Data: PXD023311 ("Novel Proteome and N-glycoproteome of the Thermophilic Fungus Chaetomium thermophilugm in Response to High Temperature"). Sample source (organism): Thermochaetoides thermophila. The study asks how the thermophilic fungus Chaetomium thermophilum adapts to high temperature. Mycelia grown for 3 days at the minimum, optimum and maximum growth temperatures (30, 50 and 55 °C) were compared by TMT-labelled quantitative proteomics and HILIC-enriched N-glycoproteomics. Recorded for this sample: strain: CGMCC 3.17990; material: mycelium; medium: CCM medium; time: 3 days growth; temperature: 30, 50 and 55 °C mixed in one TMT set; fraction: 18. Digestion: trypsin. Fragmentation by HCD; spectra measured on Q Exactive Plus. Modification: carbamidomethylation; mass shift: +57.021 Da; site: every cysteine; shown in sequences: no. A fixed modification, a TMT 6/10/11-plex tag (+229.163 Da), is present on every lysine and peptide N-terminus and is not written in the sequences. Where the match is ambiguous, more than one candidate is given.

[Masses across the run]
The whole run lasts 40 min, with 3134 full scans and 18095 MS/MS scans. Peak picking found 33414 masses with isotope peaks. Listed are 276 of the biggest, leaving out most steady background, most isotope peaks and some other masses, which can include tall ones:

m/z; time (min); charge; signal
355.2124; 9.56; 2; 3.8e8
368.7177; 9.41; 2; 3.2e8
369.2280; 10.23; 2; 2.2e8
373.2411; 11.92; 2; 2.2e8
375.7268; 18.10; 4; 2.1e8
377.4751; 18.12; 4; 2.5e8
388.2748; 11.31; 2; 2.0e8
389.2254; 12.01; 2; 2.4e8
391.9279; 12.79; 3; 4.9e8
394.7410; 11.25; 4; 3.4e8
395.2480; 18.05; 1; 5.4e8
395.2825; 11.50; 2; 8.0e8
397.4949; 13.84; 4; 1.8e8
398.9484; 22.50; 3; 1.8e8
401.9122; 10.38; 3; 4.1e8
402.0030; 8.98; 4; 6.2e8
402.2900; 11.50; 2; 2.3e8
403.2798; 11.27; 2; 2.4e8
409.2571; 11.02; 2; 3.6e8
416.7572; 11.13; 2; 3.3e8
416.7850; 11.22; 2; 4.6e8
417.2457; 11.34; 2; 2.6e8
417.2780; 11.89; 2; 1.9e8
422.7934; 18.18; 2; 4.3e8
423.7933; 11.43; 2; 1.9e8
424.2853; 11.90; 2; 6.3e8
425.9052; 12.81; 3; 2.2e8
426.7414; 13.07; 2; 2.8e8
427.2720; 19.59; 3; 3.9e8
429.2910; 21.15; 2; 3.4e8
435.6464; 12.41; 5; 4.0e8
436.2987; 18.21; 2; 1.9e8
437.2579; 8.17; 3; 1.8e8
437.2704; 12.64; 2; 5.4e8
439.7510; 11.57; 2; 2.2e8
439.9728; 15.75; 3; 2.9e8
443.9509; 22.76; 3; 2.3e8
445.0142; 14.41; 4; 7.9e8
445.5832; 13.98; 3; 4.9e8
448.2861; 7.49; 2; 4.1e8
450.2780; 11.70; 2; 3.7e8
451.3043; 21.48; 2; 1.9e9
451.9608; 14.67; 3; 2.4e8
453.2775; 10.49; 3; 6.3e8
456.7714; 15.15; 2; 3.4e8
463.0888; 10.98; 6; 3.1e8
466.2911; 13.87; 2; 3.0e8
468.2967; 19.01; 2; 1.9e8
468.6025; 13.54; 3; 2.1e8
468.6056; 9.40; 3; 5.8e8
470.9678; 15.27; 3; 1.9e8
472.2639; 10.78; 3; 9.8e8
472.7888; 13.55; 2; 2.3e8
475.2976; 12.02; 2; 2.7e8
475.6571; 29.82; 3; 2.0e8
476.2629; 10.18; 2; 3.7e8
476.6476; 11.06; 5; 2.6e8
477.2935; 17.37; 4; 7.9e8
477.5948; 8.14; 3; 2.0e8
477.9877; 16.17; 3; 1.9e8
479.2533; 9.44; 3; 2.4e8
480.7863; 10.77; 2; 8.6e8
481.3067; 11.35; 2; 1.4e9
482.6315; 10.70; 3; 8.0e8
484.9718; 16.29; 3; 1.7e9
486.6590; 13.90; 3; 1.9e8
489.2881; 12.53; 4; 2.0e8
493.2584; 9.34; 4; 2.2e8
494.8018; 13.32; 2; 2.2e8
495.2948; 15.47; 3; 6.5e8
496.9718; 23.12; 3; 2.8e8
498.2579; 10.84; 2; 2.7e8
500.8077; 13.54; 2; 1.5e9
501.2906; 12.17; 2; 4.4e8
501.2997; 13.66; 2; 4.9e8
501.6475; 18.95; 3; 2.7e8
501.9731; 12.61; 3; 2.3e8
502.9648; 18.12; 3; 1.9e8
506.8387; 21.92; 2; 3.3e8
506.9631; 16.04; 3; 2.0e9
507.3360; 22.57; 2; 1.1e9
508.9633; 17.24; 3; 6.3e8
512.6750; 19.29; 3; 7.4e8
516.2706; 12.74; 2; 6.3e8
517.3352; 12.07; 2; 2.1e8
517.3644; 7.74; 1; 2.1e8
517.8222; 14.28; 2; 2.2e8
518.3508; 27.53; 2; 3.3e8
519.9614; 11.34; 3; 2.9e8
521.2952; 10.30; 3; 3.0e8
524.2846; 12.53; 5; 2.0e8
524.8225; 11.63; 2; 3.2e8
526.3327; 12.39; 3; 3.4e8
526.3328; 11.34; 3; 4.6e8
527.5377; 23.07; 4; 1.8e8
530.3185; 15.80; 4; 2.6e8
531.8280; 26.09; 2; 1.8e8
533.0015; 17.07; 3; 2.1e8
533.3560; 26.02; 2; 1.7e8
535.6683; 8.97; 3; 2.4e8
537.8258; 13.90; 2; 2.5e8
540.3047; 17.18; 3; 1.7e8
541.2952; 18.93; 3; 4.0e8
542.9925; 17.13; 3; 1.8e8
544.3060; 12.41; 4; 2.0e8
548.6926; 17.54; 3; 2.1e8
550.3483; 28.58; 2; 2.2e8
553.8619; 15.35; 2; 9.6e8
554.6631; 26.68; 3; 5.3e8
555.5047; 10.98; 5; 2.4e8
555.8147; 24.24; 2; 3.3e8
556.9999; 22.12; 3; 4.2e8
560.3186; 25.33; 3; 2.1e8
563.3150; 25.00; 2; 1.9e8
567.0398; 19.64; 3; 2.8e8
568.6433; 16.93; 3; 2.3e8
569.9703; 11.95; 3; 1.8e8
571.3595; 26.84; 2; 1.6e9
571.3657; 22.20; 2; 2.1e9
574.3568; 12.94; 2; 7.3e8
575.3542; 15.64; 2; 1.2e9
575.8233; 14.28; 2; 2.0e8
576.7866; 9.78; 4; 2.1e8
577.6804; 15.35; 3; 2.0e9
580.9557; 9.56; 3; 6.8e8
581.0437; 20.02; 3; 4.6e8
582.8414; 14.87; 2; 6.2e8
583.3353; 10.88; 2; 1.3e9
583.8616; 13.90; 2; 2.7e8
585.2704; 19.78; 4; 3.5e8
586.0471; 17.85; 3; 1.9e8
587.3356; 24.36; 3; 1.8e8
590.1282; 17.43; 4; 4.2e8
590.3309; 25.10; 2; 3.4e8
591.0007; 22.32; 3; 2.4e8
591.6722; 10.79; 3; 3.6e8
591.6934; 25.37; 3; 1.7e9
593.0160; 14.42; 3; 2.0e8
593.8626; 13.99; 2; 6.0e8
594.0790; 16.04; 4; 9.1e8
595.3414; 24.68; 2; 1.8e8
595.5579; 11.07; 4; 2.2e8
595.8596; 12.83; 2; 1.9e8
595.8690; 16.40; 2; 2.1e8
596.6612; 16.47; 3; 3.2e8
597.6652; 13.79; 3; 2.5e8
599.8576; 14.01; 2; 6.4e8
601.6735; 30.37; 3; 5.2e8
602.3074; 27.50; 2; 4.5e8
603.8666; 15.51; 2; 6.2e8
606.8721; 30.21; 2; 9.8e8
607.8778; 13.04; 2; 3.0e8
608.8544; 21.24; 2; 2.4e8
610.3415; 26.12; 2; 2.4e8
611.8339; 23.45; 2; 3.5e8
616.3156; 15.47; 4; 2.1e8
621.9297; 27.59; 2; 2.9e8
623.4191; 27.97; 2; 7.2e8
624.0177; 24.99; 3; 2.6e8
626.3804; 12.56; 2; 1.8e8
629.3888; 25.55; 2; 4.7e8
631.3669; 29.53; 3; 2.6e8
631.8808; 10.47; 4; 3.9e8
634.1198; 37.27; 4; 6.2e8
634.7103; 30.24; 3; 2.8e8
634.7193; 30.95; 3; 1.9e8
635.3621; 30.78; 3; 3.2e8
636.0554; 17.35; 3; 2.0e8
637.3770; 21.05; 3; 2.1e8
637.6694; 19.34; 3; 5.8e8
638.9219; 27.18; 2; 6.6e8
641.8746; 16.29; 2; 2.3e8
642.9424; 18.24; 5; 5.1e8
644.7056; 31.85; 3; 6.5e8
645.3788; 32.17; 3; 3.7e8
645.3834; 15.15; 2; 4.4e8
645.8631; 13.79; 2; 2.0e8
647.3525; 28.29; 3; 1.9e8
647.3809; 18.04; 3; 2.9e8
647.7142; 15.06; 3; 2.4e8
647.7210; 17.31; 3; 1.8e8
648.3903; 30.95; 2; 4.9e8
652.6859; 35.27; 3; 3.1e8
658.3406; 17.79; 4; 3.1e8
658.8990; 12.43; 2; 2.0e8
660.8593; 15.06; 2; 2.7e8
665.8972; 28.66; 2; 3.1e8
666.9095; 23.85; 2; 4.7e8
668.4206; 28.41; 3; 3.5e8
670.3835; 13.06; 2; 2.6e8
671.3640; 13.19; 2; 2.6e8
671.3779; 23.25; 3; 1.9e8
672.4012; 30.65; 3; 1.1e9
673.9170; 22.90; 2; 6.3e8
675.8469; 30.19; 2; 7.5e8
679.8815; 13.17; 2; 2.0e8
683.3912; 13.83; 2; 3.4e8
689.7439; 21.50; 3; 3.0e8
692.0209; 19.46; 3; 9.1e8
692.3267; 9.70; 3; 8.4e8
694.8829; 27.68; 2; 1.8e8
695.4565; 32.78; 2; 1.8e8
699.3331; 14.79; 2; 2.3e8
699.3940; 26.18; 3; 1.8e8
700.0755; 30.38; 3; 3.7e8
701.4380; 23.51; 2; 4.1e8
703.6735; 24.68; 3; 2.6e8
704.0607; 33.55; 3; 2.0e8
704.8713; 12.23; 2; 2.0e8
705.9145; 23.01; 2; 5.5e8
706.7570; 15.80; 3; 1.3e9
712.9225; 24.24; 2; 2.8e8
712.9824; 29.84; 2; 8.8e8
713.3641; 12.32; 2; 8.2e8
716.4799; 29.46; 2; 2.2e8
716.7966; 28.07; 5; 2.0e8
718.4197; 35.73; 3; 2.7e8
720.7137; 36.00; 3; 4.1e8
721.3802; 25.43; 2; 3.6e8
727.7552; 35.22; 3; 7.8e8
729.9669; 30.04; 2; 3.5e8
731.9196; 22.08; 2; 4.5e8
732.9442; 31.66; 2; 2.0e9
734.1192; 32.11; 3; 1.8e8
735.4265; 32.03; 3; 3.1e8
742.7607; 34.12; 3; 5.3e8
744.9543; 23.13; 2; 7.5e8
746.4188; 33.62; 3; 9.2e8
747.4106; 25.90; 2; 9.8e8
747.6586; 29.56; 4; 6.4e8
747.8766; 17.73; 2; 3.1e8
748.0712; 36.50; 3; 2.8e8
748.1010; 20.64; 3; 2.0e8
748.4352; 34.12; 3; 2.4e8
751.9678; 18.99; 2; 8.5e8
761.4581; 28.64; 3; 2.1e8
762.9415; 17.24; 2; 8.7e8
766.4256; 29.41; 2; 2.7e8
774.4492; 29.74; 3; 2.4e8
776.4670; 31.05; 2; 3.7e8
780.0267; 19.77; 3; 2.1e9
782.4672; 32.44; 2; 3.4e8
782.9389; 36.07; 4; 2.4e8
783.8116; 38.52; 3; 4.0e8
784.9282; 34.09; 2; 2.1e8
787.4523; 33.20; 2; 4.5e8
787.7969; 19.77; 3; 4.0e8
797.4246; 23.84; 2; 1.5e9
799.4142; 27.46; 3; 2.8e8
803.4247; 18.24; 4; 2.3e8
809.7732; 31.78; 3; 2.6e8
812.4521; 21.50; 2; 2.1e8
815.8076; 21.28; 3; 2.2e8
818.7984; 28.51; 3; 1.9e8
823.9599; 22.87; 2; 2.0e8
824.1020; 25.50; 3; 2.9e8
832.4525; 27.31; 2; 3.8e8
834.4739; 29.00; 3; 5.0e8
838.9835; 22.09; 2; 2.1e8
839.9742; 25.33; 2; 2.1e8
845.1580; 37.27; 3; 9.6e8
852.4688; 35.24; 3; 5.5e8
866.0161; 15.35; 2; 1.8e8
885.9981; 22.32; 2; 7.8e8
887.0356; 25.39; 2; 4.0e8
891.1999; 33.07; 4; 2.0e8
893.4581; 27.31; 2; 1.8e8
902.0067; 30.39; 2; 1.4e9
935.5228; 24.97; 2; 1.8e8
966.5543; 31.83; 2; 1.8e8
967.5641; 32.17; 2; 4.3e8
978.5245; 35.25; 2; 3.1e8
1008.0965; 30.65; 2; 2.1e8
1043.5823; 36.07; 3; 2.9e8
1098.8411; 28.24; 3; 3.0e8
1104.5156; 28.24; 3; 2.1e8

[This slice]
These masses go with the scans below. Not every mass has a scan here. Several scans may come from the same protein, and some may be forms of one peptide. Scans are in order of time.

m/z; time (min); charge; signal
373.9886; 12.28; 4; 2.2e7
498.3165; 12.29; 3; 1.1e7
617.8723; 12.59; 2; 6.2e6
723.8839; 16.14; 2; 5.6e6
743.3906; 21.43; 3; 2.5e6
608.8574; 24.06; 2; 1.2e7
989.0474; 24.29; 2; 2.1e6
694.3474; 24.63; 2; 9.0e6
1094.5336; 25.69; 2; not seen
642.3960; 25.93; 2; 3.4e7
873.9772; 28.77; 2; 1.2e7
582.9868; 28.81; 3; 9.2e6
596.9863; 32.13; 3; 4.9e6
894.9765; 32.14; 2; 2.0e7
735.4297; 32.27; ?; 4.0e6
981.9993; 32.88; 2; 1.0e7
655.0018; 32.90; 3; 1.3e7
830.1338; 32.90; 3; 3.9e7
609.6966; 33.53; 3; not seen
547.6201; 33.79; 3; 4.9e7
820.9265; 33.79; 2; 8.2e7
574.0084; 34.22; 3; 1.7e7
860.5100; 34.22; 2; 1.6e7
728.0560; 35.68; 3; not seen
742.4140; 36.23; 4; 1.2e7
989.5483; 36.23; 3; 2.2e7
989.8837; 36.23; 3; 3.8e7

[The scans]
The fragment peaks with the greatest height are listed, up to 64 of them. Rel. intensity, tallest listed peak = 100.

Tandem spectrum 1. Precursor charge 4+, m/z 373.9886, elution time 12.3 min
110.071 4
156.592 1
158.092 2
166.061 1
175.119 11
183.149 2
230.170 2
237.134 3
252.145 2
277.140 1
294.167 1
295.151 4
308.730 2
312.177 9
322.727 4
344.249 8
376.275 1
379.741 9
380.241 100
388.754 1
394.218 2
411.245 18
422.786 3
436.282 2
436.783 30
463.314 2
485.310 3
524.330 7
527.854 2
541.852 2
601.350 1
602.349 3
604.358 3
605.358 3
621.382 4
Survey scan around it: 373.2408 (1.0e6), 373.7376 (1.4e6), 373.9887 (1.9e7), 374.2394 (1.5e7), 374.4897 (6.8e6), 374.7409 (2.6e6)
Ions assigned: 175.12: y1 +R, 312.18: y2 +H, 156.59: y2 2+, 411.25: y3 +V, 524.33: y4 +I, 621.38: y5 +P, 322.73: b2 2+ +GK, 380.24: b3 2+ +D, 436.78: b4 2+ +I, 485.31: b5 2+ +P, 541.85: b6 2+ +I, 158.09: y1-NH3, 294.17: y2-H2O, 295.15: y2-NH3, 394.22: y3-NH3, 604.36: y5-NH3, 237.13: int. VH, 110.07: imm H, 230.17: whole tag
Proposed peptides:
- GKDIPIVHR - 99%

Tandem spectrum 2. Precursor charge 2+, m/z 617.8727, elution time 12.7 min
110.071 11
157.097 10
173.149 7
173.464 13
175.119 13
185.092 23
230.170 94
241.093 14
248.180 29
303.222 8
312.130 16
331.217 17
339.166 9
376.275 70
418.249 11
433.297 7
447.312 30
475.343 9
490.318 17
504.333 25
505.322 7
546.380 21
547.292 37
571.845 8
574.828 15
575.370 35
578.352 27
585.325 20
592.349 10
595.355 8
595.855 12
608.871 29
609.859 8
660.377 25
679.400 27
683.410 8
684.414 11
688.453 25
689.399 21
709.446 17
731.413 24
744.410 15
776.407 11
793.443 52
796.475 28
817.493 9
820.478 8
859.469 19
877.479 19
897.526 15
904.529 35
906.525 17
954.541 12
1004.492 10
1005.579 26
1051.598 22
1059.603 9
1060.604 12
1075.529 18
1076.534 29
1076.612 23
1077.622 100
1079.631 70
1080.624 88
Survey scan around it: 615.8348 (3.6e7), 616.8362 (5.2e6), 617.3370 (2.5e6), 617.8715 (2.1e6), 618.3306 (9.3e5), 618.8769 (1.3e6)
Ions assigned: 376.28: y1 +K, 504.33: y2 +Q, 575.37: y3 +A, 688.45: y4 +L, 817.49: y5 +E, 904.53: y6 +S, 331.22: b1 +T, 418.25: b2 +S, 547.29: b3 +E, 660.38: b4 +L, 731.41: b5 +A, 859.47: b6 +Q, 303.22: a1, 608.87: precursor-H2O 2+, 230.17: whole tag
Proposed peptides:
- TSELAQK - 99%

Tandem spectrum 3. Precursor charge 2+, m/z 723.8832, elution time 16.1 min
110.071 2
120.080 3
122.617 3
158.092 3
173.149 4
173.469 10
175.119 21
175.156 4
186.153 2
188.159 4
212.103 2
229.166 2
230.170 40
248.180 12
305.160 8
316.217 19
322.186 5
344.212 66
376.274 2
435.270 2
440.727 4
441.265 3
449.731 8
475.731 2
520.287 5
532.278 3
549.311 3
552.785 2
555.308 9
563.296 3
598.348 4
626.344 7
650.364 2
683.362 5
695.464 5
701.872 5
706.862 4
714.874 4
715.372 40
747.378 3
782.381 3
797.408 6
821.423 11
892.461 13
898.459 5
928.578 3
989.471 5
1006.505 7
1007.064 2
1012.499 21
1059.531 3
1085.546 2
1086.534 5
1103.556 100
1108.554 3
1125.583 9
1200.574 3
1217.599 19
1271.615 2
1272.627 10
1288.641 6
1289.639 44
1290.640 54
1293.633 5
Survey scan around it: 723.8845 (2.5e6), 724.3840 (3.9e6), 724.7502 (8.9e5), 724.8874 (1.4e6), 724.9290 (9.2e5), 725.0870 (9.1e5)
Ions assigned: 175.12: y1 +R, 322.19: y2 +F, 435.27: y3 +I, 549.31: y4 +N, 650.36: y5 +T, 821.42: y7 +GN, 892.46: y8 +A, 1006.51: y9 +N, 1103.56: y10 +P, 344.21: b1 +N, 441.27: b2 +P, 555.31: b3 +N, 626.34: b4 +A, 683.36: b5 +G, 797.41: b6 +N, 898.46: b7 +T, 1012.50: b8 +N, 1125.58: b9 +I, 158.09: y1-NH3, 305.16: y2-NH3, 747.38: y6-NH3, 989.47: y9-NH3, 1085.55: y10-H2O, 1086.53: y10-NH3, 1108.55: b9-NH3, 316.22: a1, 598.35: a4, 714.87: precursor-H2O 2+, 715.37: precursor-NH3 2+, 212.10: int. PN, 120.08: imm F, 230.17: whole tag
Proposed peptides:
- NPNAGNTNIFR - 99%

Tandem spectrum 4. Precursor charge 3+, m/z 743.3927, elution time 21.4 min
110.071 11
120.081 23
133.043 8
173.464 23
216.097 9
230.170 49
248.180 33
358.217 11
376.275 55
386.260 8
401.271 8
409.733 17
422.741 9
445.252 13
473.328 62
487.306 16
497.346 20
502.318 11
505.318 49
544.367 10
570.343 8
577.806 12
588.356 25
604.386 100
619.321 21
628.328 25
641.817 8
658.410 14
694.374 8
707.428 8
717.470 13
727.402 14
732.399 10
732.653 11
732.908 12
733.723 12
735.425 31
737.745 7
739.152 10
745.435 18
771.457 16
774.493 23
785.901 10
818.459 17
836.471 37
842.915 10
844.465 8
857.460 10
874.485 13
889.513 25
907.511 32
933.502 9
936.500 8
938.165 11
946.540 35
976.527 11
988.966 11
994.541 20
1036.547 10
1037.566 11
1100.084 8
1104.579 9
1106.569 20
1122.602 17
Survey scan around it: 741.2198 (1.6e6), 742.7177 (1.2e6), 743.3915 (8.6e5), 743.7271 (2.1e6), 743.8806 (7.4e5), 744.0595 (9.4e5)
Ions assigned: 376.28: y1 +K, 505.32: y2 +E, 604.39: y3 +V, 717.47: y4 +I, 774.49: y5 +G, 889.51: y6 +N[+0.9840], 946.54: y7 +G, 1106.57: y8 +C, 386.26: b2 +GV, 487.31: b3 +T, 588.36: b4 +T, 735.43: b5 +F, 836.47: b6 +T, 907.51: b7 +A, 994.54: b8 +S, 1122.60: b9 +Q, 570.34: b4-H2O, 818.46: b6-H2O, 976.53: b8-H2O, 1104.58: b9-H2O, 707.43: a5, 216.10: int. SQ, 120.08: imm F, 133.04: imm C(cam), 230.17: whole tag
Proposed peptides:
- GVTTFTASQCGN[+0.9840]GIVEK - 98%

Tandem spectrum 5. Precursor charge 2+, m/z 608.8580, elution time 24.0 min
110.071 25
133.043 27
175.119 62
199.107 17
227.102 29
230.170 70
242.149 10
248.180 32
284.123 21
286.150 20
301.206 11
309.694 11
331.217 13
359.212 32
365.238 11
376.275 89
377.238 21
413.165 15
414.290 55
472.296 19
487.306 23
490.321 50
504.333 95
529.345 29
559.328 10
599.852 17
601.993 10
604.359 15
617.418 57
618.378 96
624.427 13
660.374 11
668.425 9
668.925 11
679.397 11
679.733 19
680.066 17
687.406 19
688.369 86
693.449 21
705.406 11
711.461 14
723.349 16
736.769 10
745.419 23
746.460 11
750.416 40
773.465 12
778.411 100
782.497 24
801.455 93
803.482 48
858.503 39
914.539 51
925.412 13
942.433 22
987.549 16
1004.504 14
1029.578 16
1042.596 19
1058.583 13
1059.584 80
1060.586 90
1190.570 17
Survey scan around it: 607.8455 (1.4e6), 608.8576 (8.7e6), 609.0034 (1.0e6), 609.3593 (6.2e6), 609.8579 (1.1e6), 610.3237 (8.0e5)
Ions assigned: 175.12: y1 +R, 529.35: y4 +LLQ, 745.42: y6 +SE, 858.50: y7 +I, 359.21: b1 +E, 472.30: b2 +I, 559.33: b3 +S, 688.37: b4 +E, 801.46: b5 +L, 914.54: b6 +L, 1042.60: b7 +Q, 286.15: y2-NH3, 331.22: a1, 660.37: a4, 599.85: precursor-H2O 2+, 230.17: whole tag
Proposed peptides:
- EISELLQR - 99%

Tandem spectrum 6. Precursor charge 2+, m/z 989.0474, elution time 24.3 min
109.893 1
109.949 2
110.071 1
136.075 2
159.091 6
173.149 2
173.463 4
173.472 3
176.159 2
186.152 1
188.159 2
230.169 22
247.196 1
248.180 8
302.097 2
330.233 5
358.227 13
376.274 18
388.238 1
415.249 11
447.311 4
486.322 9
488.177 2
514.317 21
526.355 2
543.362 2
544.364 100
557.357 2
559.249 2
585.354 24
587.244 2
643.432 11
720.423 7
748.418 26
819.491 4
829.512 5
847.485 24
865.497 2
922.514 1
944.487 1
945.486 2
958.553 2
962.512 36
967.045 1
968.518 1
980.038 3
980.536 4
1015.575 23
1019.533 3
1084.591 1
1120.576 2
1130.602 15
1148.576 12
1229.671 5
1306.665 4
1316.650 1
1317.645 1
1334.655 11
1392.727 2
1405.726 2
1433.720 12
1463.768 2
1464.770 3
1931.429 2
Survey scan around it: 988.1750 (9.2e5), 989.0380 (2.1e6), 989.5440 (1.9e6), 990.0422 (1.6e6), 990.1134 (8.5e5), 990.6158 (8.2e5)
Ions assigned: 376.27: y1 +K, 447.31: y2 +A, 544.36: y3 +P, 643.43: y4 +V, 829.51: y5 +W, 958.55: y6 +E, 1015.58: y7 +G, 1130.60: y8 +N[+0.9840], 1229.67: y9 +V, 1392.73: y10 +Y, 1463.77: y11 +A, 358.23: b1 +Q, 415.25: b2 +G, 514.32: b3 +V, 585.35: b4 +A, 748.42: b5 +Y, 847.49: b6 +V, 962.51: b7 +N[+0.9840], 1019.53: b8 +G, 1148.58: b9 +E, 1334.66: b10 +W, 1433.72: b11 +V, 526.36: y3-H2O, 945.49: b7-NH3, 1316.65: b10-H2O, 330.23: a1, 486.32: a3, 557.36: a4, 720.42: a5, 819.49: a6, 1120.58: a9, 1306.67: a10, 1405.73: a11, 980.04: precursor-H2O 2+, 980.54: precursor-NH3 2+, 302.10: int. N[+0.9840]GE, 488.18: int. N[+0.9840]GEW, 136.08: imm Y, 159.09: imm W, 230.17: whole tag, 1317.65: b10-H2O isotope, 1464.77: y11 isotope
Proposed peptides:
- QGVAYVN[+0.9840]GEWVPAK - 99%

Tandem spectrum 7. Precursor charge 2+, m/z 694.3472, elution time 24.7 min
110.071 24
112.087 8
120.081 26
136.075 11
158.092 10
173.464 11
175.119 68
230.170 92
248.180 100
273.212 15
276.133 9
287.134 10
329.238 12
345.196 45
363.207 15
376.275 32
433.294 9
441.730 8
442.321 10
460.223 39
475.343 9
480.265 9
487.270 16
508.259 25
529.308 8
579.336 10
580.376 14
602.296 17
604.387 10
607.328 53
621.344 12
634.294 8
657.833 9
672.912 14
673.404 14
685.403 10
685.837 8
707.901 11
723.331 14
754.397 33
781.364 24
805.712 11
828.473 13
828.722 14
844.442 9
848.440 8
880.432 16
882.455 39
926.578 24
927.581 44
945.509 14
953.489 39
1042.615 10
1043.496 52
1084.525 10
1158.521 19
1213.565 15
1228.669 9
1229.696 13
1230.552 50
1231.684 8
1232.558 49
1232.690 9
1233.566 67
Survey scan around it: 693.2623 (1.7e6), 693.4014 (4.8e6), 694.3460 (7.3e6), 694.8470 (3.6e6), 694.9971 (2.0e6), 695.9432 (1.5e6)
Ions assigned: 175.12: y1 +R, 634.29: y5, 781.36: y6 +F, 880.43: y7 +V, 1043.50: y8 +Y, 345.20: b1 +D, 508.26: b2 +Y, 607.33: b3 +V, 754.40: b4 +F, 882.46: b5 +Q, 953.49: b6 +A, 1084.53: b7 +M, 1213.57: b8 +E, 158.09: y1-NH3, 287.13: y2-NH3, 480.27: a2, 579.34: a3, 685.84: precursor-NH3 2+, 112.09: imm R-NH3, 120.08: imm F, 136.08: imm Y, 230.17: whole tag
Proposed peptides:
- DYVFQAMER - 99%

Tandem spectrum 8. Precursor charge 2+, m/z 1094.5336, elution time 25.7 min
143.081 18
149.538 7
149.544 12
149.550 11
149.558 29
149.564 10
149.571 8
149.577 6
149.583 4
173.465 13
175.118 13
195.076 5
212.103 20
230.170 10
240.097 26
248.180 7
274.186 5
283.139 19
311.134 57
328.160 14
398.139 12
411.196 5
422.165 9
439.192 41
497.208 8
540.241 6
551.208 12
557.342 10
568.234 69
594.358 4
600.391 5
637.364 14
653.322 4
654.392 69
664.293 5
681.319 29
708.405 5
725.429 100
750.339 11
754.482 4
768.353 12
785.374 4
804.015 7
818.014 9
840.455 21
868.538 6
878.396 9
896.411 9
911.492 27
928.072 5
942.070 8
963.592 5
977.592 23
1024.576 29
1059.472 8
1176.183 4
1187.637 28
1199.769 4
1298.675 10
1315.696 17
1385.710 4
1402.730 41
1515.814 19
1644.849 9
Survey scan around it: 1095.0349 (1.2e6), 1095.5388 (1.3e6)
Ions assigned: no assignments
Proposed peptides: not identified

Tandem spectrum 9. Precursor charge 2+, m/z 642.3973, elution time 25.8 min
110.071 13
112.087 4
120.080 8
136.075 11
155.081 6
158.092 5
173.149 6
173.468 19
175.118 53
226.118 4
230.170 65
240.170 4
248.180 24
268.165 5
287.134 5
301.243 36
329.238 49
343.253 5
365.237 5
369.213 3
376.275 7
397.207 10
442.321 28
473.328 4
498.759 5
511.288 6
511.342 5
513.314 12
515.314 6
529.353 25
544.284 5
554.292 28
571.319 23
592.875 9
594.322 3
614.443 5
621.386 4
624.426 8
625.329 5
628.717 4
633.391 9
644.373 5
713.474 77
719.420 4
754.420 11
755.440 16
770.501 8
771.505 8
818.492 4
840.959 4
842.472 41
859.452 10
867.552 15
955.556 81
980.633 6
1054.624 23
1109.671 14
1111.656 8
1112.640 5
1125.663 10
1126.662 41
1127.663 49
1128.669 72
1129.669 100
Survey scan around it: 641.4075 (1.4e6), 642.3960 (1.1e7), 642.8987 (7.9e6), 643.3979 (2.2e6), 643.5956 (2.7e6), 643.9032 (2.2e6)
Ions assigned: 175.12: y1 +R, 571.32: y5, 755.44: y7 +LA, 842.47: y8 +S, 955.56: y9 +L, 329.24: b1 +V, 442.32: b2 +L, 529.35: b3 +S, 713.47: b5 +LA, 867.55: b7 +PG, 980.63: b8 +L, 1109.67: b9 +E, 158.09: y1-NH3, 287.13: y2-NH3, 554.29: y5-NH3, 625.33: y6-NH3, 511.34: b3-H2O, 624.43: b4-H2O, 301.24: a1, 633.39: precursor-H2O 2+, 155.08: int. PG, 226.12: int. APG, 268.17: int. PGL, 369.21: int. SLAP, 397.21: int. PGLE, 112.09: imm R-NH3, 230.17: whole tag
Proposed peptides:
- VLSLAPGLER - 99%

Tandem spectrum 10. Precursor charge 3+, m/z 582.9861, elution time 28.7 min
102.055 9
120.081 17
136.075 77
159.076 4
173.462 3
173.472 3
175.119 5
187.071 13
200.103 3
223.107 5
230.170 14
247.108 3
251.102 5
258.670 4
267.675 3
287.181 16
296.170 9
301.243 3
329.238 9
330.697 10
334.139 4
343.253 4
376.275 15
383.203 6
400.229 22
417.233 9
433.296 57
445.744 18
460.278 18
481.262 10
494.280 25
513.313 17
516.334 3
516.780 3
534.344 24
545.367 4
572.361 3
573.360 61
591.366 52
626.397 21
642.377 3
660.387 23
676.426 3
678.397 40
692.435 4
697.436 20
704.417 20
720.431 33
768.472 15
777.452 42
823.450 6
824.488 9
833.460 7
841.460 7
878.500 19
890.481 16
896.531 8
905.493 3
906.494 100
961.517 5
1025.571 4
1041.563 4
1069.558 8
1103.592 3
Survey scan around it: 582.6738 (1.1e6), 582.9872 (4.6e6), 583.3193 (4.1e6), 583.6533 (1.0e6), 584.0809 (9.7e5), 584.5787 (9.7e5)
Ions assigned: 376.28: y1 +K, 433.30: y2 +G, 534.34: y3 +T, 267.68: y3 2+, 591.37: y4 +G, 678.40: y5 +S, 841.46: y6 +Y, 329.24: b1 +V, 460.28: b2 +M, 573.36: b3 +L, 720.43: b4 +F, 777.45: b5 +G, 906.49: b6 +E, 1069.56: b7 +Y, 516.33: y3-H2O, 258.67: y3-H2O 2+, 287.18: y4-H2O 2+, 660.39: y5-H2O, 330.70: y5-H2O 2+, 823.45: y6-H2O, 301.24: a1, 545.37: a3, 692.44: a4, 878.50: a6, 1041.56: a7, 159.08: int. GT, 187.07: int. GE, 223.11: int. YS-CO, 251.10: int. YS, 334.14: int. FGE, 102.06: imm E, 120.08: imm F, 136.08: imm Y, 230.17: whole tag
Proposed peptides:
- VMLFGEYSGTGK - 99%

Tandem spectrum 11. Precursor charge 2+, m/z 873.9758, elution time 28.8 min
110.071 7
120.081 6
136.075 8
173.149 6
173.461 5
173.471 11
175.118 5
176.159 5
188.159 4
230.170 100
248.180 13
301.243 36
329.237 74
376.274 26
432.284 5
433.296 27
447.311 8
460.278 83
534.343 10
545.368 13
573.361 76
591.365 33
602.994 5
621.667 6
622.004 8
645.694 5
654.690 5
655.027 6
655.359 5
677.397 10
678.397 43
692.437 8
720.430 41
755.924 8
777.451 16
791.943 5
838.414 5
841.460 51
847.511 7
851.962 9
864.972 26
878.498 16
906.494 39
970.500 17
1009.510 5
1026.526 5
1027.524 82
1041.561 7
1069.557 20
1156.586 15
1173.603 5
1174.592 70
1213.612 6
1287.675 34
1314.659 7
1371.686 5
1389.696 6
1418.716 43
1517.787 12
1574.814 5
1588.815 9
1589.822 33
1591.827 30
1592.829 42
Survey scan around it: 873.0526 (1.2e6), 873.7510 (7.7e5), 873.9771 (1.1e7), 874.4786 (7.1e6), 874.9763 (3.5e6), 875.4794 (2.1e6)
Same neutral mass as scan 10, at another charge and at about the same time. The peaks in common include scan 10's b6, b7, y1, y2, y3, y4, y5 and y6.
Ions assigned: 376.27: y1 +K, 433.30: y2 +G, 534.34: y3 +T, 591.37: y4 +G, 678.40: y5 +S, 841.46: y6 +Y, 970.50: y7 +E, 1027.52: y8 +G, 1174.59: y9 +F, 1287.68: y10 +L, 1418.72: y11 +M, 329.24: b1 +V, 460.28: b2 +M, 573.36: b3 +L, 720.43: b4 +F, 777.45: b5 +G, 906.49: b6 +E, 1069.56: b7 +Y, 1156.59: b8 +S, 1213.61: b9 +G, 1314.66: b10 +T, 1371.69: b11 +G, 1009.51: y8-H2O, 301.24: a1, 432.28: a2, 545.37: a3, 692.44: a4, 878.50: a6, 1041.56: a7, 864.97: precursor-H2O 2+, 120.08: imm F, 136.08: imm Y, 230.17: whole tag
Proposed peptides:
- VMLFGEYSGTGK - 99%

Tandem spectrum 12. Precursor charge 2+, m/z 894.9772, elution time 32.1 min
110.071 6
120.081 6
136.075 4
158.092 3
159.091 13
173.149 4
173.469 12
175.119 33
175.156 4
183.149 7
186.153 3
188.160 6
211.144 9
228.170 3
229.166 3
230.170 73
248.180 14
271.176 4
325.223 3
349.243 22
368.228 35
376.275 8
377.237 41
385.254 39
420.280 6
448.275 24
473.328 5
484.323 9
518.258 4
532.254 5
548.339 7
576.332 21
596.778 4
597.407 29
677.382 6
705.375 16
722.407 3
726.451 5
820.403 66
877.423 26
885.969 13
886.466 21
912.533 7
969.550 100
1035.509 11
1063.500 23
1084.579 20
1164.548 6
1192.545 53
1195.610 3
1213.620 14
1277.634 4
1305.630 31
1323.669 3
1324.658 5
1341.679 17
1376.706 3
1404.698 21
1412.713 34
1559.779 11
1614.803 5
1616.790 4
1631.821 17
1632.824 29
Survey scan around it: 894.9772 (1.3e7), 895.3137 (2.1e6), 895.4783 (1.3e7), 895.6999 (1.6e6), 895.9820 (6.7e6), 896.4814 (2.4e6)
Ions assigned: 175.12: y1 +R, 385.25: y3 +PL, 484.32: y4 +V, 597.41: y5 +L, 726.45: y6 +E, 912.53: y7 +W, 969.55: y8 +G, 1084.58: y9 +D, 1213.62: y10 +E, 1341.68: y11 +Q, 1412.71: y12 +A, 377.24: b1 +F, 448.28: b2 +A, 576.33: b3 +Q, 705.38: b4 +E, 820.40: b5 +D, 877.42: b6 +G, 1063.50: b7 +W, 1192.55: b8 +E, 1305.63: b9 +L, 1404.70: b10 +V, 158.09: y1-NH3, 271.18: y2-NH3, 368.23: y3-NH3, 1195.61: y10-H2O, 1323.67: y11-H2O, 1324.66: y11-NH3, 349.24: a1, 420.28: a2, 548.34: a3, 677.38: a4, 1035.51: a7, 1164.55: a8, 1277.63: a9, 1376.71: a10, 885.97: precursor-H2O 2+, 886.47: precursor-NH3 2+, 183.15: int. PL-CO, 211.14: int. PL, 120.08: imm F, 159.09: imm W, 230.17: whole tag
Proposed peptides:
- FAQEDGWELVPLR - 99%

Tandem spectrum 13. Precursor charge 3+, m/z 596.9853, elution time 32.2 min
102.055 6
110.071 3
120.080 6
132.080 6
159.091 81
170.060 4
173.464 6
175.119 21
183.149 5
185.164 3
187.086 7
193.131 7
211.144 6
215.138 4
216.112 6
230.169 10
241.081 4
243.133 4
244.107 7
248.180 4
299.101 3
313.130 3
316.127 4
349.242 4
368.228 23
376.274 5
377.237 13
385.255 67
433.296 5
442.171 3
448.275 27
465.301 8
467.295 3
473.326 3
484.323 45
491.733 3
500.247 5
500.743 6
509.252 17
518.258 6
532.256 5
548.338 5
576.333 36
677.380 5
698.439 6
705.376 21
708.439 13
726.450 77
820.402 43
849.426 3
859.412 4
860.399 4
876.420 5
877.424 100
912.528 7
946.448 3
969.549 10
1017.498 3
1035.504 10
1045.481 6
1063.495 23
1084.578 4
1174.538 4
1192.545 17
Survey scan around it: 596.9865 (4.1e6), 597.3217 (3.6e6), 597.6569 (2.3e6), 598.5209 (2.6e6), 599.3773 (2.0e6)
The same neutral mass as scan 12, at another charge and at about the same time. Shared peaks include that scan's b8, y1, y3, y4, y6, y7, y8 and y9.
Ions assigned: 175.12: y1 +R, 385.26: y3 +PL, 193.13: y3 2+, 484.32: y4 +V, 726.45: y6 +EL, 912.53: y7 +W, 969.55: y8 +G, 1084.58: y9 +D, 377.24: b1 +F, 448.28: b2 +A, 576.33: b3 +Q, 705.38: b4 +E, 820.40: b5 +D, 877.42: b6 +G, 1063.50: b7 +W, 1192.55: b8 +E, 368.23: y3-NH3, 467.30: y4-NH3, 708.44: y6-H2O, 859.41: b6-H2O, 860.40: b6-NH3, 1174.54: b8-H2O, 349.24: a1, 548.34: a3, 677.38: a4, 849.43: a6, 1035.50: a7, 183.15: int. PL-CO, 211.14: int. PL, 215.14: int. EL-CO, 216.11: int. GW-CO, 243.13: int. EL, 244.11: int. GW, 316.13: int. WE, 102.06: imm E, 120.08: imm F, 159.09: imm W, 230.17: whole tag
Proposed peptides:
- FAQEDGWELVPLR - 99%

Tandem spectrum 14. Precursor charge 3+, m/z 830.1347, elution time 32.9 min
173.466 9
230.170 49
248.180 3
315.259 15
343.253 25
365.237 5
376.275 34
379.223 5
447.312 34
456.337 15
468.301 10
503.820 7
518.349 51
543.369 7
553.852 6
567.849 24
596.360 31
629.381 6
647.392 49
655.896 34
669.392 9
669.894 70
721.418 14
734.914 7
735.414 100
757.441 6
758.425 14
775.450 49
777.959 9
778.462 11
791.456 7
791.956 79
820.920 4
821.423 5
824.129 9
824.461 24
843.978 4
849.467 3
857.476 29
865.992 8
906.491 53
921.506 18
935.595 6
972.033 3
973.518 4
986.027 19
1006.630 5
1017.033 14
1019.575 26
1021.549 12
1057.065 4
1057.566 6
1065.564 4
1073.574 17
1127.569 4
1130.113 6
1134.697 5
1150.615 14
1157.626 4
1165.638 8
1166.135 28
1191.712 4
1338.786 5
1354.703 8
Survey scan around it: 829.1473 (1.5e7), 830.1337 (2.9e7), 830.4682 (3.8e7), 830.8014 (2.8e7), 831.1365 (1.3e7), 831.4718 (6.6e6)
Ions assigned: no assignments
Proposed peptides: unassigned

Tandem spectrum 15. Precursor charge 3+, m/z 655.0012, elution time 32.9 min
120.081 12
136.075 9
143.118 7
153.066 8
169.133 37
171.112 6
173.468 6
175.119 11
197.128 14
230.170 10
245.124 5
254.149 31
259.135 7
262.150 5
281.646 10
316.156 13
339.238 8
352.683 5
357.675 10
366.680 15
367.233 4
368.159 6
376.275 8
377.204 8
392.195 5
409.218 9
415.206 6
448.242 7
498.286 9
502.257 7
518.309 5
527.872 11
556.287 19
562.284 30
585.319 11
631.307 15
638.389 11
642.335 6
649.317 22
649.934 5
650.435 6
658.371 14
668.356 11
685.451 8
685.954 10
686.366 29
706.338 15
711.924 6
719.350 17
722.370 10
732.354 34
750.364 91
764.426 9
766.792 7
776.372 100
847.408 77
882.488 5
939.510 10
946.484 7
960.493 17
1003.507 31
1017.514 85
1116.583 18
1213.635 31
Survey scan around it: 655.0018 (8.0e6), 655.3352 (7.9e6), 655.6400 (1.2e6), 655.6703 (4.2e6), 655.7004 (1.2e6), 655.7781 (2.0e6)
Ions assigned: 175.12: y1 +R, 262.15: y2 +S, 409.22: y3 +F, 556.29: y4 +F, 719.35: y5 +Y, 776.37: y6 +G, 960.49: y8 +LA, 1017.51: y9 +G, 1213.64: y11 +PV, 377.20: b1 +M[+15.9949], 448.24: b2 +A, 562.28: b3 +N, 649.32: b4 +S, 750.36: b5 +T, 946.48: b7 +PV, 1003.51: b8 +G, 1116.58: b9 +L, 245.12: y2-NH3, 392.20: y3-NH3, 415.21: y7-H2O 2+, 498.29: b3-CH4SO, 585.32: b4-CH4SO, 631.31: b4-H2O, 686.37: b5-CH4SO, 732.35: b5-H2O, 882.49: b7-CH4SO, 939.51: b8-CH4SO, 722.37: a5, 143.12: int. GL-CO, 169.13: int. PV-CO, 171.11: int. GL, 197.13: int. PV, 254.15: int. PVG, 367.23: int. PVGL, 368.16: int. GYF, 120.08: imm F, 136.08: imm Y, 230.17: whole tag
Proposed peptides:
- M[+15.9949]ANSTPVGLAGYFFSR - 99%

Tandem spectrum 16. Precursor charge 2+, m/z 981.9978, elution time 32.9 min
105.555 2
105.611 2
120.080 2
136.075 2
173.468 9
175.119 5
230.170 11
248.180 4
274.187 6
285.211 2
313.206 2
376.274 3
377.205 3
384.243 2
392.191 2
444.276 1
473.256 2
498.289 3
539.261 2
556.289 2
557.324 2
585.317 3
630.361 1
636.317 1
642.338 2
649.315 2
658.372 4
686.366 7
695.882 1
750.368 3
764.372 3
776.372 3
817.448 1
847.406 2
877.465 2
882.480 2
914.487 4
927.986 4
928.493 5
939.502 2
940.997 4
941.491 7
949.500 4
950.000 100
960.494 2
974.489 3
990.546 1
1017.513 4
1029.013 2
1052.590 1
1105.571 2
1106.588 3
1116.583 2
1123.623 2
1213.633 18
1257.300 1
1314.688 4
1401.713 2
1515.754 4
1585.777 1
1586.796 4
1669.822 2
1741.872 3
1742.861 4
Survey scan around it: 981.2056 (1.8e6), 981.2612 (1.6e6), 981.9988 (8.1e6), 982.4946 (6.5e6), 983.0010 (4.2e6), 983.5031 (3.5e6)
Same neutral mass as scan 15, at another charge and at about the same time. Shared peaks include that scan's b5, b9, y1, y4, y6, y8, y9 and y11.
Ions assigned: 175.12: y1 +R, 556.29: y4 +FFS, 776.37: y6 +GY, 960.49: y8 +LA, 1017.51: y9 +G, 1213.63: y11 +PV, 1314.69: y12 +T, 1401.71: y13 +S, 1515.75: y14 +N, 1586.80: y15 +A, 377.21: b1 +M[+15.9949], 649.32: b4 +ANS, 750.37: b5 +T, 1116.58: b9, 392.19: y3-NH3, 539.26: y4-NH3, 384.24: b2-CH4SO, 498.29: b3-CH4SO, 585.32: b4-CH4SO, 686.37: b5-CH4SO, 882.48: b7-CH4SO, 939.50: b8-CH4SO, 1052.59: b9-CH4SO, 1123.62: b10-CH4SO, 950.00: precursor-CH4SO 2+, 120.08: imm F, 136.08: imm Y, 230.17: whole tag
Proposed peptides:
- M[+15.9949]ANSTPVGLAGYFFSR - 99%

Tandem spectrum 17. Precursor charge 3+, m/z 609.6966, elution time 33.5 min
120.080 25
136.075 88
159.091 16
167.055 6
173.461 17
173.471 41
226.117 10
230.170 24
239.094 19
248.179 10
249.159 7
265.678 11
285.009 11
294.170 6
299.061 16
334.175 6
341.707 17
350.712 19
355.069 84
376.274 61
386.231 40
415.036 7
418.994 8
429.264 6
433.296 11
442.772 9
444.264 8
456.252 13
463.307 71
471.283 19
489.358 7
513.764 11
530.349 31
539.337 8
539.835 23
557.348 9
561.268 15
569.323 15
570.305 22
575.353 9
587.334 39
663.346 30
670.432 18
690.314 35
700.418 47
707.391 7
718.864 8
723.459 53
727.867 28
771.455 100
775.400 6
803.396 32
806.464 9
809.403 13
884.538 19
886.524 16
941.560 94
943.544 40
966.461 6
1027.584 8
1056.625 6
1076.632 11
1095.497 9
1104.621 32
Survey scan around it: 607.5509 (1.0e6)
Ions assigned: 376.27: y1 +K, 463.31: y2 +S, 723.46: y4 +IF, 886.52: y5 +Y, 943.54: y6 +G, 1056.63: y7 +L, 429.26: b3 +AGA, 587.33: b5 +GT, 700.42: b6 +L, 771.46: b7 +A, 884.54: b8 +L, 941.56: b9 +G, 1104.62: b10 +Y, 569.32: b5-H2O, 1076.63: a10, 334.18: int. LGY, 120.08: imm F, 136.08: imm Y, 230.17: whole tag
Proposed peptides:
- AGAGTLALGYIFSK - 99%

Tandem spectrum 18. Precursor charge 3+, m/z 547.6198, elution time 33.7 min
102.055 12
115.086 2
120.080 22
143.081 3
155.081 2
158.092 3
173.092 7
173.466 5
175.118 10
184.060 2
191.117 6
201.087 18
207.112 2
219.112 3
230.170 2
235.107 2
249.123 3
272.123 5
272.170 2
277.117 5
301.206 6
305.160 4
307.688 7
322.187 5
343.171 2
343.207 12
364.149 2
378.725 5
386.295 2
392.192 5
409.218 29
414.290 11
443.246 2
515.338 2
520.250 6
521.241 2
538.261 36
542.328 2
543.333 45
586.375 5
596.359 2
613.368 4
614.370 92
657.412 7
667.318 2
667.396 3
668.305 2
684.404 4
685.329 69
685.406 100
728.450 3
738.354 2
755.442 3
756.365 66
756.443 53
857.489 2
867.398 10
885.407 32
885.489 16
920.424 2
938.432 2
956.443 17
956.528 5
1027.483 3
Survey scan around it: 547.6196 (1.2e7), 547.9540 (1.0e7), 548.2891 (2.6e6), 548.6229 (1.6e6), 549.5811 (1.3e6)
Ions assigned: 175.12: y1 +R, 322.19: y2 +F, 409.22: y3 +S, 538.26: y4 +E, 685.33: y5 +F, 343.17: y5 2+, 756.37: y6 +A, 885.41: y7 +E, 956.44: y8 +A, 1027.48: y9 +A, 301.21: b1 +A, 414.29: b2 +I, 543.33: b3 +E, 614.37: b4 +A, 685.41: b5 +A, 756.44: b6 +A, 885.49: b7 +E, 956.53: b8 +A, 158.09: y1-NH3, 305.16: y2-NH3, 392.19: y3-NH3, 520.25: y4-H2O, 667.32: y5-H2O, 668.31: y5-NH3, 738.35: y6-H2O, 867.40: y7-H2O, 938.43: y8-H2O, 596.36: b4-H2O, 667.40: b5-H2O, 386.30: a2, 515.34: a3, 586.38: a4, 657.41: a5, 728.45: a6, 857.49: a7, 115.09: int. AA-CO, 143.08: int. AA, 173.09: int. EA-CO, 191.12: int. AF-CO, 201.09: int. EA, 207.11: int. SF-CO, 219.11: int. AF, 235.11: int. SF, 249.12: int. FE-CO, 272.12: int. EAA, 277.12: int. FE, 364.15: int. FES, 102.06: imm E, 120.08: imm F, 230.17: whole tag
Proposed peptides:
- AIEAAAEAFESFR - 99%

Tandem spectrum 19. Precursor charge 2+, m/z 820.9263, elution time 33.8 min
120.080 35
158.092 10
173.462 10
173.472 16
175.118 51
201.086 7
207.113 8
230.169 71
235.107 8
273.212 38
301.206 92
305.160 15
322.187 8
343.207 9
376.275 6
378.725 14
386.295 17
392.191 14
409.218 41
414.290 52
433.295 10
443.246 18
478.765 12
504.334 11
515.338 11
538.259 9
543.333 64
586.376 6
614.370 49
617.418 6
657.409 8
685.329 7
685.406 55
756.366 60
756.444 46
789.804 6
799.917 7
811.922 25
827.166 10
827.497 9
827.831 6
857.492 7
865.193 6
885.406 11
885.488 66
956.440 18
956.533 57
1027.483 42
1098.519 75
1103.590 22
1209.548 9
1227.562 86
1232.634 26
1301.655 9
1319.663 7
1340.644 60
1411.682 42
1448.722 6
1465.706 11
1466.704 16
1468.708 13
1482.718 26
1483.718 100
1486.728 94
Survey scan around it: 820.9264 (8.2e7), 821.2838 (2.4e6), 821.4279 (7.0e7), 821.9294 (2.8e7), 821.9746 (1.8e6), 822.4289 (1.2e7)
Same neutral mass as scan 18, at another charge and at about the same time. The peaks in common include scan 18's y2, y3, y4, y5, y6, y7, y8 and y9.
Ions assigned: 175.12: y1 +R, 322.19: y2 +F, 409.22: y3 +S, 538.26: y4 +E, 685.33: y5 +F, 756.37: y6 +A, 885.41: y7 +E, 956.44: y8 +A, 1027.48: y9 +A, 1098.52: y10 +A, 1227.56: y11 +E, 1340.64: y12 +I, 301.21: b1 +A, 414.29: b2 +I, 543.33: b3 +E, 614.37: b4 +A, 685.41: b5 +A, 756.44: b6 +A, 885.49: b7 +E, 1103.59: b9 +AF, 1232.63: b10 +E, 1319.66: b11 +S, 158.09: y1-NH3, 305.16: y2-NH3, 392.19: y3-NH3, 1209.55: y11-H2O, 1301.66: b11-H2O, 1448.72: b12-H2O, 273.21: a1, 386.30: a2, 515.34: a3, 586.38: a4, 657.41: a5, 857.49: a7, 811.92: precursor-H2O 2+, 201.09: int. EA, 207.11: int. SF-CO, 235.11: int. SF, 120.08: imm F, 230.17: whole tag
Proposed peptides:
- AIEAAAEAFESFR - 99%

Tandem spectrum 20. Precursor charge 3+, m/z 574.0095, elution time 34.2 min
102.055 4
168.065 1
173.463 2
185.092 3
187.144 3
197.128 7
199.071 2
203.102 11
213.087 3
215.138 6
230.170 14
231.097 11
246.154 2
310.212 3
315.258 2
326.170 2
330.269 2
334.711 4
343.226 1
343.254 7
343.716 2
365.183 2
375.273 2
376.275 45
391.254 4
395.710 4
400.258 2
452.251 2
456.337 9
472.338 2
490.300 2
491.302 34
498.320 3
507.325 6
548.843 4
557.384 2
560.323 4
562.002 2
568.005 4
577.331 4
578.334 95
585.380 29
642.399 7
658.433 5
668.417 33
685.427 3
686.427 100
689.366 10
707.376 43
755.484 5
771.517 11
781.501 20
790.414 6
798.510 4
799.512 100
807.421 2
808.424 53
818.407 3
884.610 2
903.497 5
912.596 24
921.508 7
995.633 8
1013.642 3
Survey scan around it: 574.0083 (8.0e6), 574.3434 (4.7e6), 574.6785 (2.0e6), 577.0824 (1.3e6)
Ions assigned: 376.28: y1 +K, 491.30: y2 +D, 246.15: y2 2+, 578.33: y3 +S, 707.38: y4 +E, 808.42: y5 +T, 921.51: y6 +L, 343.25: b1 +L, 456.34: b2 +L, 585.38: b3 +E, 686.43: b4 +T, 799.51: b5 +L, 912.60: b6 +L, 1013.64: b7 +T, 560.32: y3-H2O, 689.37: y4-H2O, 790.41: y5-H2O, 395.71: y5-H2O 2+, 903.50: y6-H2O, 452.25: y6-H2O 2+, 668.42: b4-H2O, 781.50: b5-H2O, 995.63: b7-H2O, 315.26: a1, 557.38: a3, 658.43: a4, 771.52: a5, 568.01: precursor-H2O 3+, 187.14: int. TL-CO, 197.13: int. TL-H2O, 203.10: int. ET-CO, 213.09: int. ET-H2O, 215.14: int. TL, 231.10: int. ET, 102.06: imm E, 230.17: whole tag
Proposed peptides:
- LLETLLTESDK - 99%

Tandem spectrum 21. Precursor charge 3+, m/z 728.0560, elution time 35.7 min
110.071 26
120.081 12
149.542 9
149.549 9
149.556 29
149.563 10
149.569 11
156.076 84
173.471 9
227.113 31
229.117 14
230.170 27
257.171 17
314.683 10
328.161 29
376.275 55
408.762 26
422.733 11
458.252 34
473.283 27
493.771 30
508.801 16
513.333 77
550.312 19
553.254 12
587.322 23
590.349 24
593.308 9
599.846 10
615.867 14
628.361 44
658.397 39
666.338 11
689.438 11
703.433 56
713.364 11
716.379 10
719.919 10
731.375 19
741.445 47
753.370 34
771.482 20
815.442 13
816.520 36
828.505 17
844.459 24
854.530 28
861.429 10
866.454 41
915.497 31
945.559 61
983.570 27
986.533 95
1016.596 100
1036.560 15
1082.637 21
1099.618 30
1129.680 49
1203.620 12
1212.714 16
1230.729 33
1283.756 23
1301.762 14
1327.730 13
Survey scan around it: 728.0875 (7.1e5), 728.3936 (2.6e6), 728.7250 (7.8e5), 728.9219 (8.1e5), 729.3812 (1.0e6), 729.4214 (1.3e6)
Ions assigned: 553.25: y4, 666.34: y5 +L, 753.37: y6 +S, 866.45: y7 +L, 1036.56: y9 +GI, 658.40: b4, 771.48: b5 +I, 828.51: b6 +G, 1203.62: b10, 120.08: imm F, 230.17: whole tag
Proposed peptides:
- TVLDIGCGTGILSLFCAR - 90%

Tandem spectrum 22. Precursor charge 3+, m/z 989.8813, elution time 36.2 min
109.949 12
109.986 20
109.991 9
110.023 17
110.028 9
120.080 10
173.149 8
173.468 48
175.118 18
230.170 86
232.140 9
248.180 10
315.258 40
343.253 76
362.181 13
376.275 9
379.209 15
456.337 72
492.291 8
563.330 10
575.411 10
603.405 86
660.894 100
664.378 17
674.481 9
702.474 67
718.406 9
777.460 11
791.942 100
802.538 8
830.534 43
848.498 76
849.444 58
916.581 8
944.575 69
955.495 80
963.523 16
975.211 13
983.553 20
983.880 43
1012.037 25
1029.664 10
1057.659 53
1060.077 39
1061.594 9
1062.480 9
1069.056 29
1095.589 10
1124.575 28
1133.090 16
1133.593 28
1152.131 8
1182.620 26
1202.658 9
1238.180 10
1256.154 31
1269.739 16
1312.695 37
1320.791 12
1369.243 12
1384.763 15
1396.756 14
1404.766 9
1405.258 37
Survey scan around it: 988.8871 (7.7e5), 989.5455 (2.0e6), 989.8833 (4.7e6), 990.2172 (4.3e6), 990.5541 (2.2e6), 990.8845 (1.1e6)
Ions assigned: 175.12: y1 +R, 232.14: y2 +G, 379.21: y3 +F, 492.29: y4 +I, 563.33: y5 +A, 664.38: y6 +T, 777.46: y7 +L, 848.50: y8 +A, 963.52: y9 +D, 1320.79: y10 +K, 660.89: y10 2+, 718.41: y11 2+ +D, 791.94: y12 2+ +F, 955.50: y15 2+ +PDD, 1012.04: y16 2+ +L, 1069.06: y17 2+ +N, 1133.09: y18 2+ +Q, 1182.62: y19 2+ +V, 1256.15: y20 2+ +F, 1312.70: y21 2+ +L, 343.25: b1 +I, 456.34: b2 +L, 603.41: b3 +F, 702.47: b4 +V, 830.53: b5 +Q, 944.58: b6 +N, 1057.66: b7 +L, 1269.74: b9 +PD, 1384.76: b10 +D, 1060.08: b14 2+, 1095.59: b15 2+ +A, 1152.13: b16 2+ +L, 1202.66: b17 2+ +T, 1238.18: b18 2+ +A, 1396.76: b21 2+ +IFG, 362.18: y3-NH3, 1124.58: y18-NH3 2+, 315.26: a1, 575.41: a3, 674.48: a4, 802.54: a5, 916.58: a6, 1029.66: a7, 983.55: precursor-H2O 3+, 983.88: precursor-NH3 3+, 120.08: imm F, 230.17: whole tag, 1133.59: y18 2+ isotope
Proposed peptides:
- ILFVQNLPDDFDKDALTAIFGR selected as M+1 - 99%

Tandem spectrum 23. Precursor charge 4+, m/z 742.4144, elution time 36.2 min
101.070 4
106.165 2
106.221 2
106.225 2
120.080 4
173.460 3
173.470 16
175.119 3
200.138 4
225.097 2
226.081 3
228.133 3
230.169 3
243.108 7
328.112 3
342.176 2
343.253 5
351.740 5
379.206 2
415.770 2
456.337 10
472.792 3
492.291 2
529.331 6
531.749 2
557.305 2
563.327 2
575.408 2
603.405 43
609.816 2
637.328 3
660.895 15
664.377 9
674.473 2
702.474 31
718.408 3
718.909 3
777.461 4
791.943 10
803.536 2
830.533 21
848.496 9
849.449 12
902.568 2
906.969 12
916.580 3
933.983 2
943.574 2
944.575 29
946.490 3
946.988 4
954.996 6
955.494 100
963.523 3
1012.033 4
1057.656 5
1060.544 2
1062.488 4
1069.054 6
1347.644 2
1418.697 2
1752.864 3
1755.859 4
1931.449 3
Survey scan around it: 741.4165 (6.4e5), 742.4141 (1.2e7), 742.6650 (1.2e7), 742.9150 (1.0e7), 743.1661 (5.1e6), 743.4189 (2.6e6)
Ions assigned: 175.12: y1 +R, 379.21: y3 +FG, 492.29: y4 +I, 563.33: y5 +A, 664.38: y6 +T, 777.46: y7 +L, 848.50: y8 +A, 963.52: y9 +D, 660.90: y10 2+ +K, 718.41: y11 2+ +D, 791.94: y12 2+ +F, 849.45: y13 2+ +D, 906.97: y14 2+ +D, 955.49: y15 2+ +P, 637.33: y15 3+, 1012.03: y16 2+ +L, 1069.05: y17 2+ +N, 343.25: b1 +I, 456.34: b2 +L, 603.41: b3 +F, 702.47: b4 +V, 830.53: b5 +Q, 944.58: b6 +N, 1057.66: b7 +L, 946.49: y9-NH3, 946.99: y15-NH3 2+, 1060.54: y17-NH3 2+, 575.41: a3, 916.58: a6, 200.14: int. VQ-CO, 228.13: int. VQ, 243.11: int. QN, 328.11: int. PDD, 342.18: int. VQN, 101.07: imm Q, 120.08: imm F, 230.17: whole tag, 718.91: y11 2+ isotope
Proposed peptides:
- ILFVQNLPDDFDKDALTAIFGR - 99%

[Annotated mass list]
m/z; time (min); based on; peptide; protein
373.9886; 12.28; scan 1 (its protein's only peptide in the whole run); GKDIPIVHR; Signal peptidase complex catalytic subunit SEC11 (G0S718) (rests on one peptide)
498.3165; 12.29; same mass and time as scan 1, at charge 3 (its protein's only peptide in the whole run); GKDIPIVHR; Signal peptidase complex catalytic subunit SEC11 (G0S718) (rests on one peptide)
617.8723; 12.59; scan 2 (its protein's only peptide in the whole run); TSELAQK; Steroid 5-alpha reductase C-terminal domain-containing protein (G0S5Y2) (rests on one peptide)
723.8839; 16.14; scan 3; NPNAGNTNIFR; (4-O-methyl)-D-glucuronate--lignin esterase (G0SD28)
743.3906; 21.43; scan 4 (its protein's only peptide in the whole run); GVTTFTASQCGN[+0.9840]GIVEK; Disintegrin and metalloproteinase domain-containing protein B (G0RZW0) (rests on one peptide)
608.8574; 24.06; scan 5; EISELLQR; (4-O-methyl)-D-glucuronate--lignin esterase (G0SD28)
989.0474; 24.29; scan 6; QGVAYVN[+0.9840]GEWVPAK; Succinate-semialdehyde dehydrogenase (G0SHV5)
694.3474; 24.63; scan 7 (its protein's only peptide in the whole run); DYVFQAMER; Putative bud site selection protein (G0SD67) (rests on one peptide)
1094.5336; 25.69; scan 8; unknown; -
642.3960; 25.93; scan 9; VLSLAPGLER; Sulfite reductase [NADPH] flavoprotein component-like protein (G0S8T8)
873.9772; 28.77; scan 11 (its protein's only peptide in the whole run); VMLFGEYSGTGK; Low molecular weight phosphotyrosine protein phosphatase-like protein (G0SEI7) (rests on one peptide)
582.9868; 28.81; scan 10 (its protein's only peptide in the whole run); VMLFGEYSGTGK; Low molecular weight phosphotyrosine protein phosphatase-like protein (G0SEI7) (rests on one peptide)
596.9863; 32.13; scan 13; FAQEDGWELVPLR; Importin N-terminal domain-containing protein (G0SB52)
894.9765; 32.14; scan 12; FAQEDGWELVPLR; Importin N-terminal domain-containing protein (G0SB52)
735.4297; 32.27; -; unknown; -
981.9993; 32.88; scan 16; M[+15.9949]ANSTPVGLAGYFFSR; Succinate-semialdehyde dehydrogenase (G0SHV5)
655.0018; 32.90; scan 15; M[+15.9949]ANSTPVGLAGYFFSR; Succinate-semialdehyde dehydrogenase (G0SHV5)
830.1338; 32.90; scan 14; unknown; -
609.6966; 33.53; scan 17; AGAGTLALGYIFSK; Sulfite reductase [NADPH] flavoprotein component-like protein (G0S8T8)
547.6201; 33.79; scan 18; AIEAAAEAFESFR; Succinate-semialdehyde dehydrogenase (G0SHV5)
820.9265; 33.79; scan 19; AIEAAAEAFESFR; Succinate-semialdehyde dehydrogenase (G0SHV5)
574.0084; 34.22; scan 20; LLETLLTESDK; Importin N-terminal domain-containing protein (G0SB52)
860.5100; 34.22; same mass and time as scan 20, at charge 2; LLETLLTESDK; Importin N-terminal domain-containing protein (G0SB52)
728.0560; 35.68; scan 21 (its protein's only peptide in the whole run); TVLDIGCGTGILSLFCAR; type I protein arginine methyltransferase (G0S055) (rests on one peptide)
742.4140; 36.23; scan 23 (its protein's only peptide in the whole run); ILFVQNLPDDFDKDALTAIFGR; RRM domain-containing protein (G0S622) (rests on one peptide)
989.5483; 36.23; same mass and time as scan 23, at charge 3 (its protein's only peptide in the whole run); ILFVQNLPDDFDKDALTAIFGR; RRM domain-containing protein (G0S622) (rests on one peptide)
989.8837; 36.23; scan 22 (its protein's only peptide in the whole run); ILFVQNLPDDFDKDALTAIFGR selected as M+1; RRM domain-containing protein (G0S622) (rests on one peptide)

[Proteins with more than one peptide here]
- Scans 3 and 5: 2 peptides of (4-O-methyl)-D-glucuronate--lignin esterase (CTHT_0050590, G0SD28, Chaetomium thermophilum). These scans cover residues 148-155 and 450-460 of its 481 residues.
- Scans 6, 15, 16, 18 and 19: 3 peptides of Succinate-semialdehyde dehydrogenase (CTHT_0073510, G0SHV5, Chaetomium thermophilum). These scans cover residues 14-27, 57-69 and 413-428 of its 495 residues.
- Scans 9 and 17: 2 peptides of Sulfite reductase [NADPH] flavoprotein component-like protein (CTHT_0043350, G0S8T8, Chaetomium thermophilum). These scans cover residues 70-83 and 1501-1510 of its 1530 residues.
- Scans 12, 13 and 20: 2 peptides of Importin N-terminal domain-containing protein (CTHT_0048920, G0SB52, Chaetomium thermophilum). These scans cover residues 104-114 and 652-664 of its 1114 residues.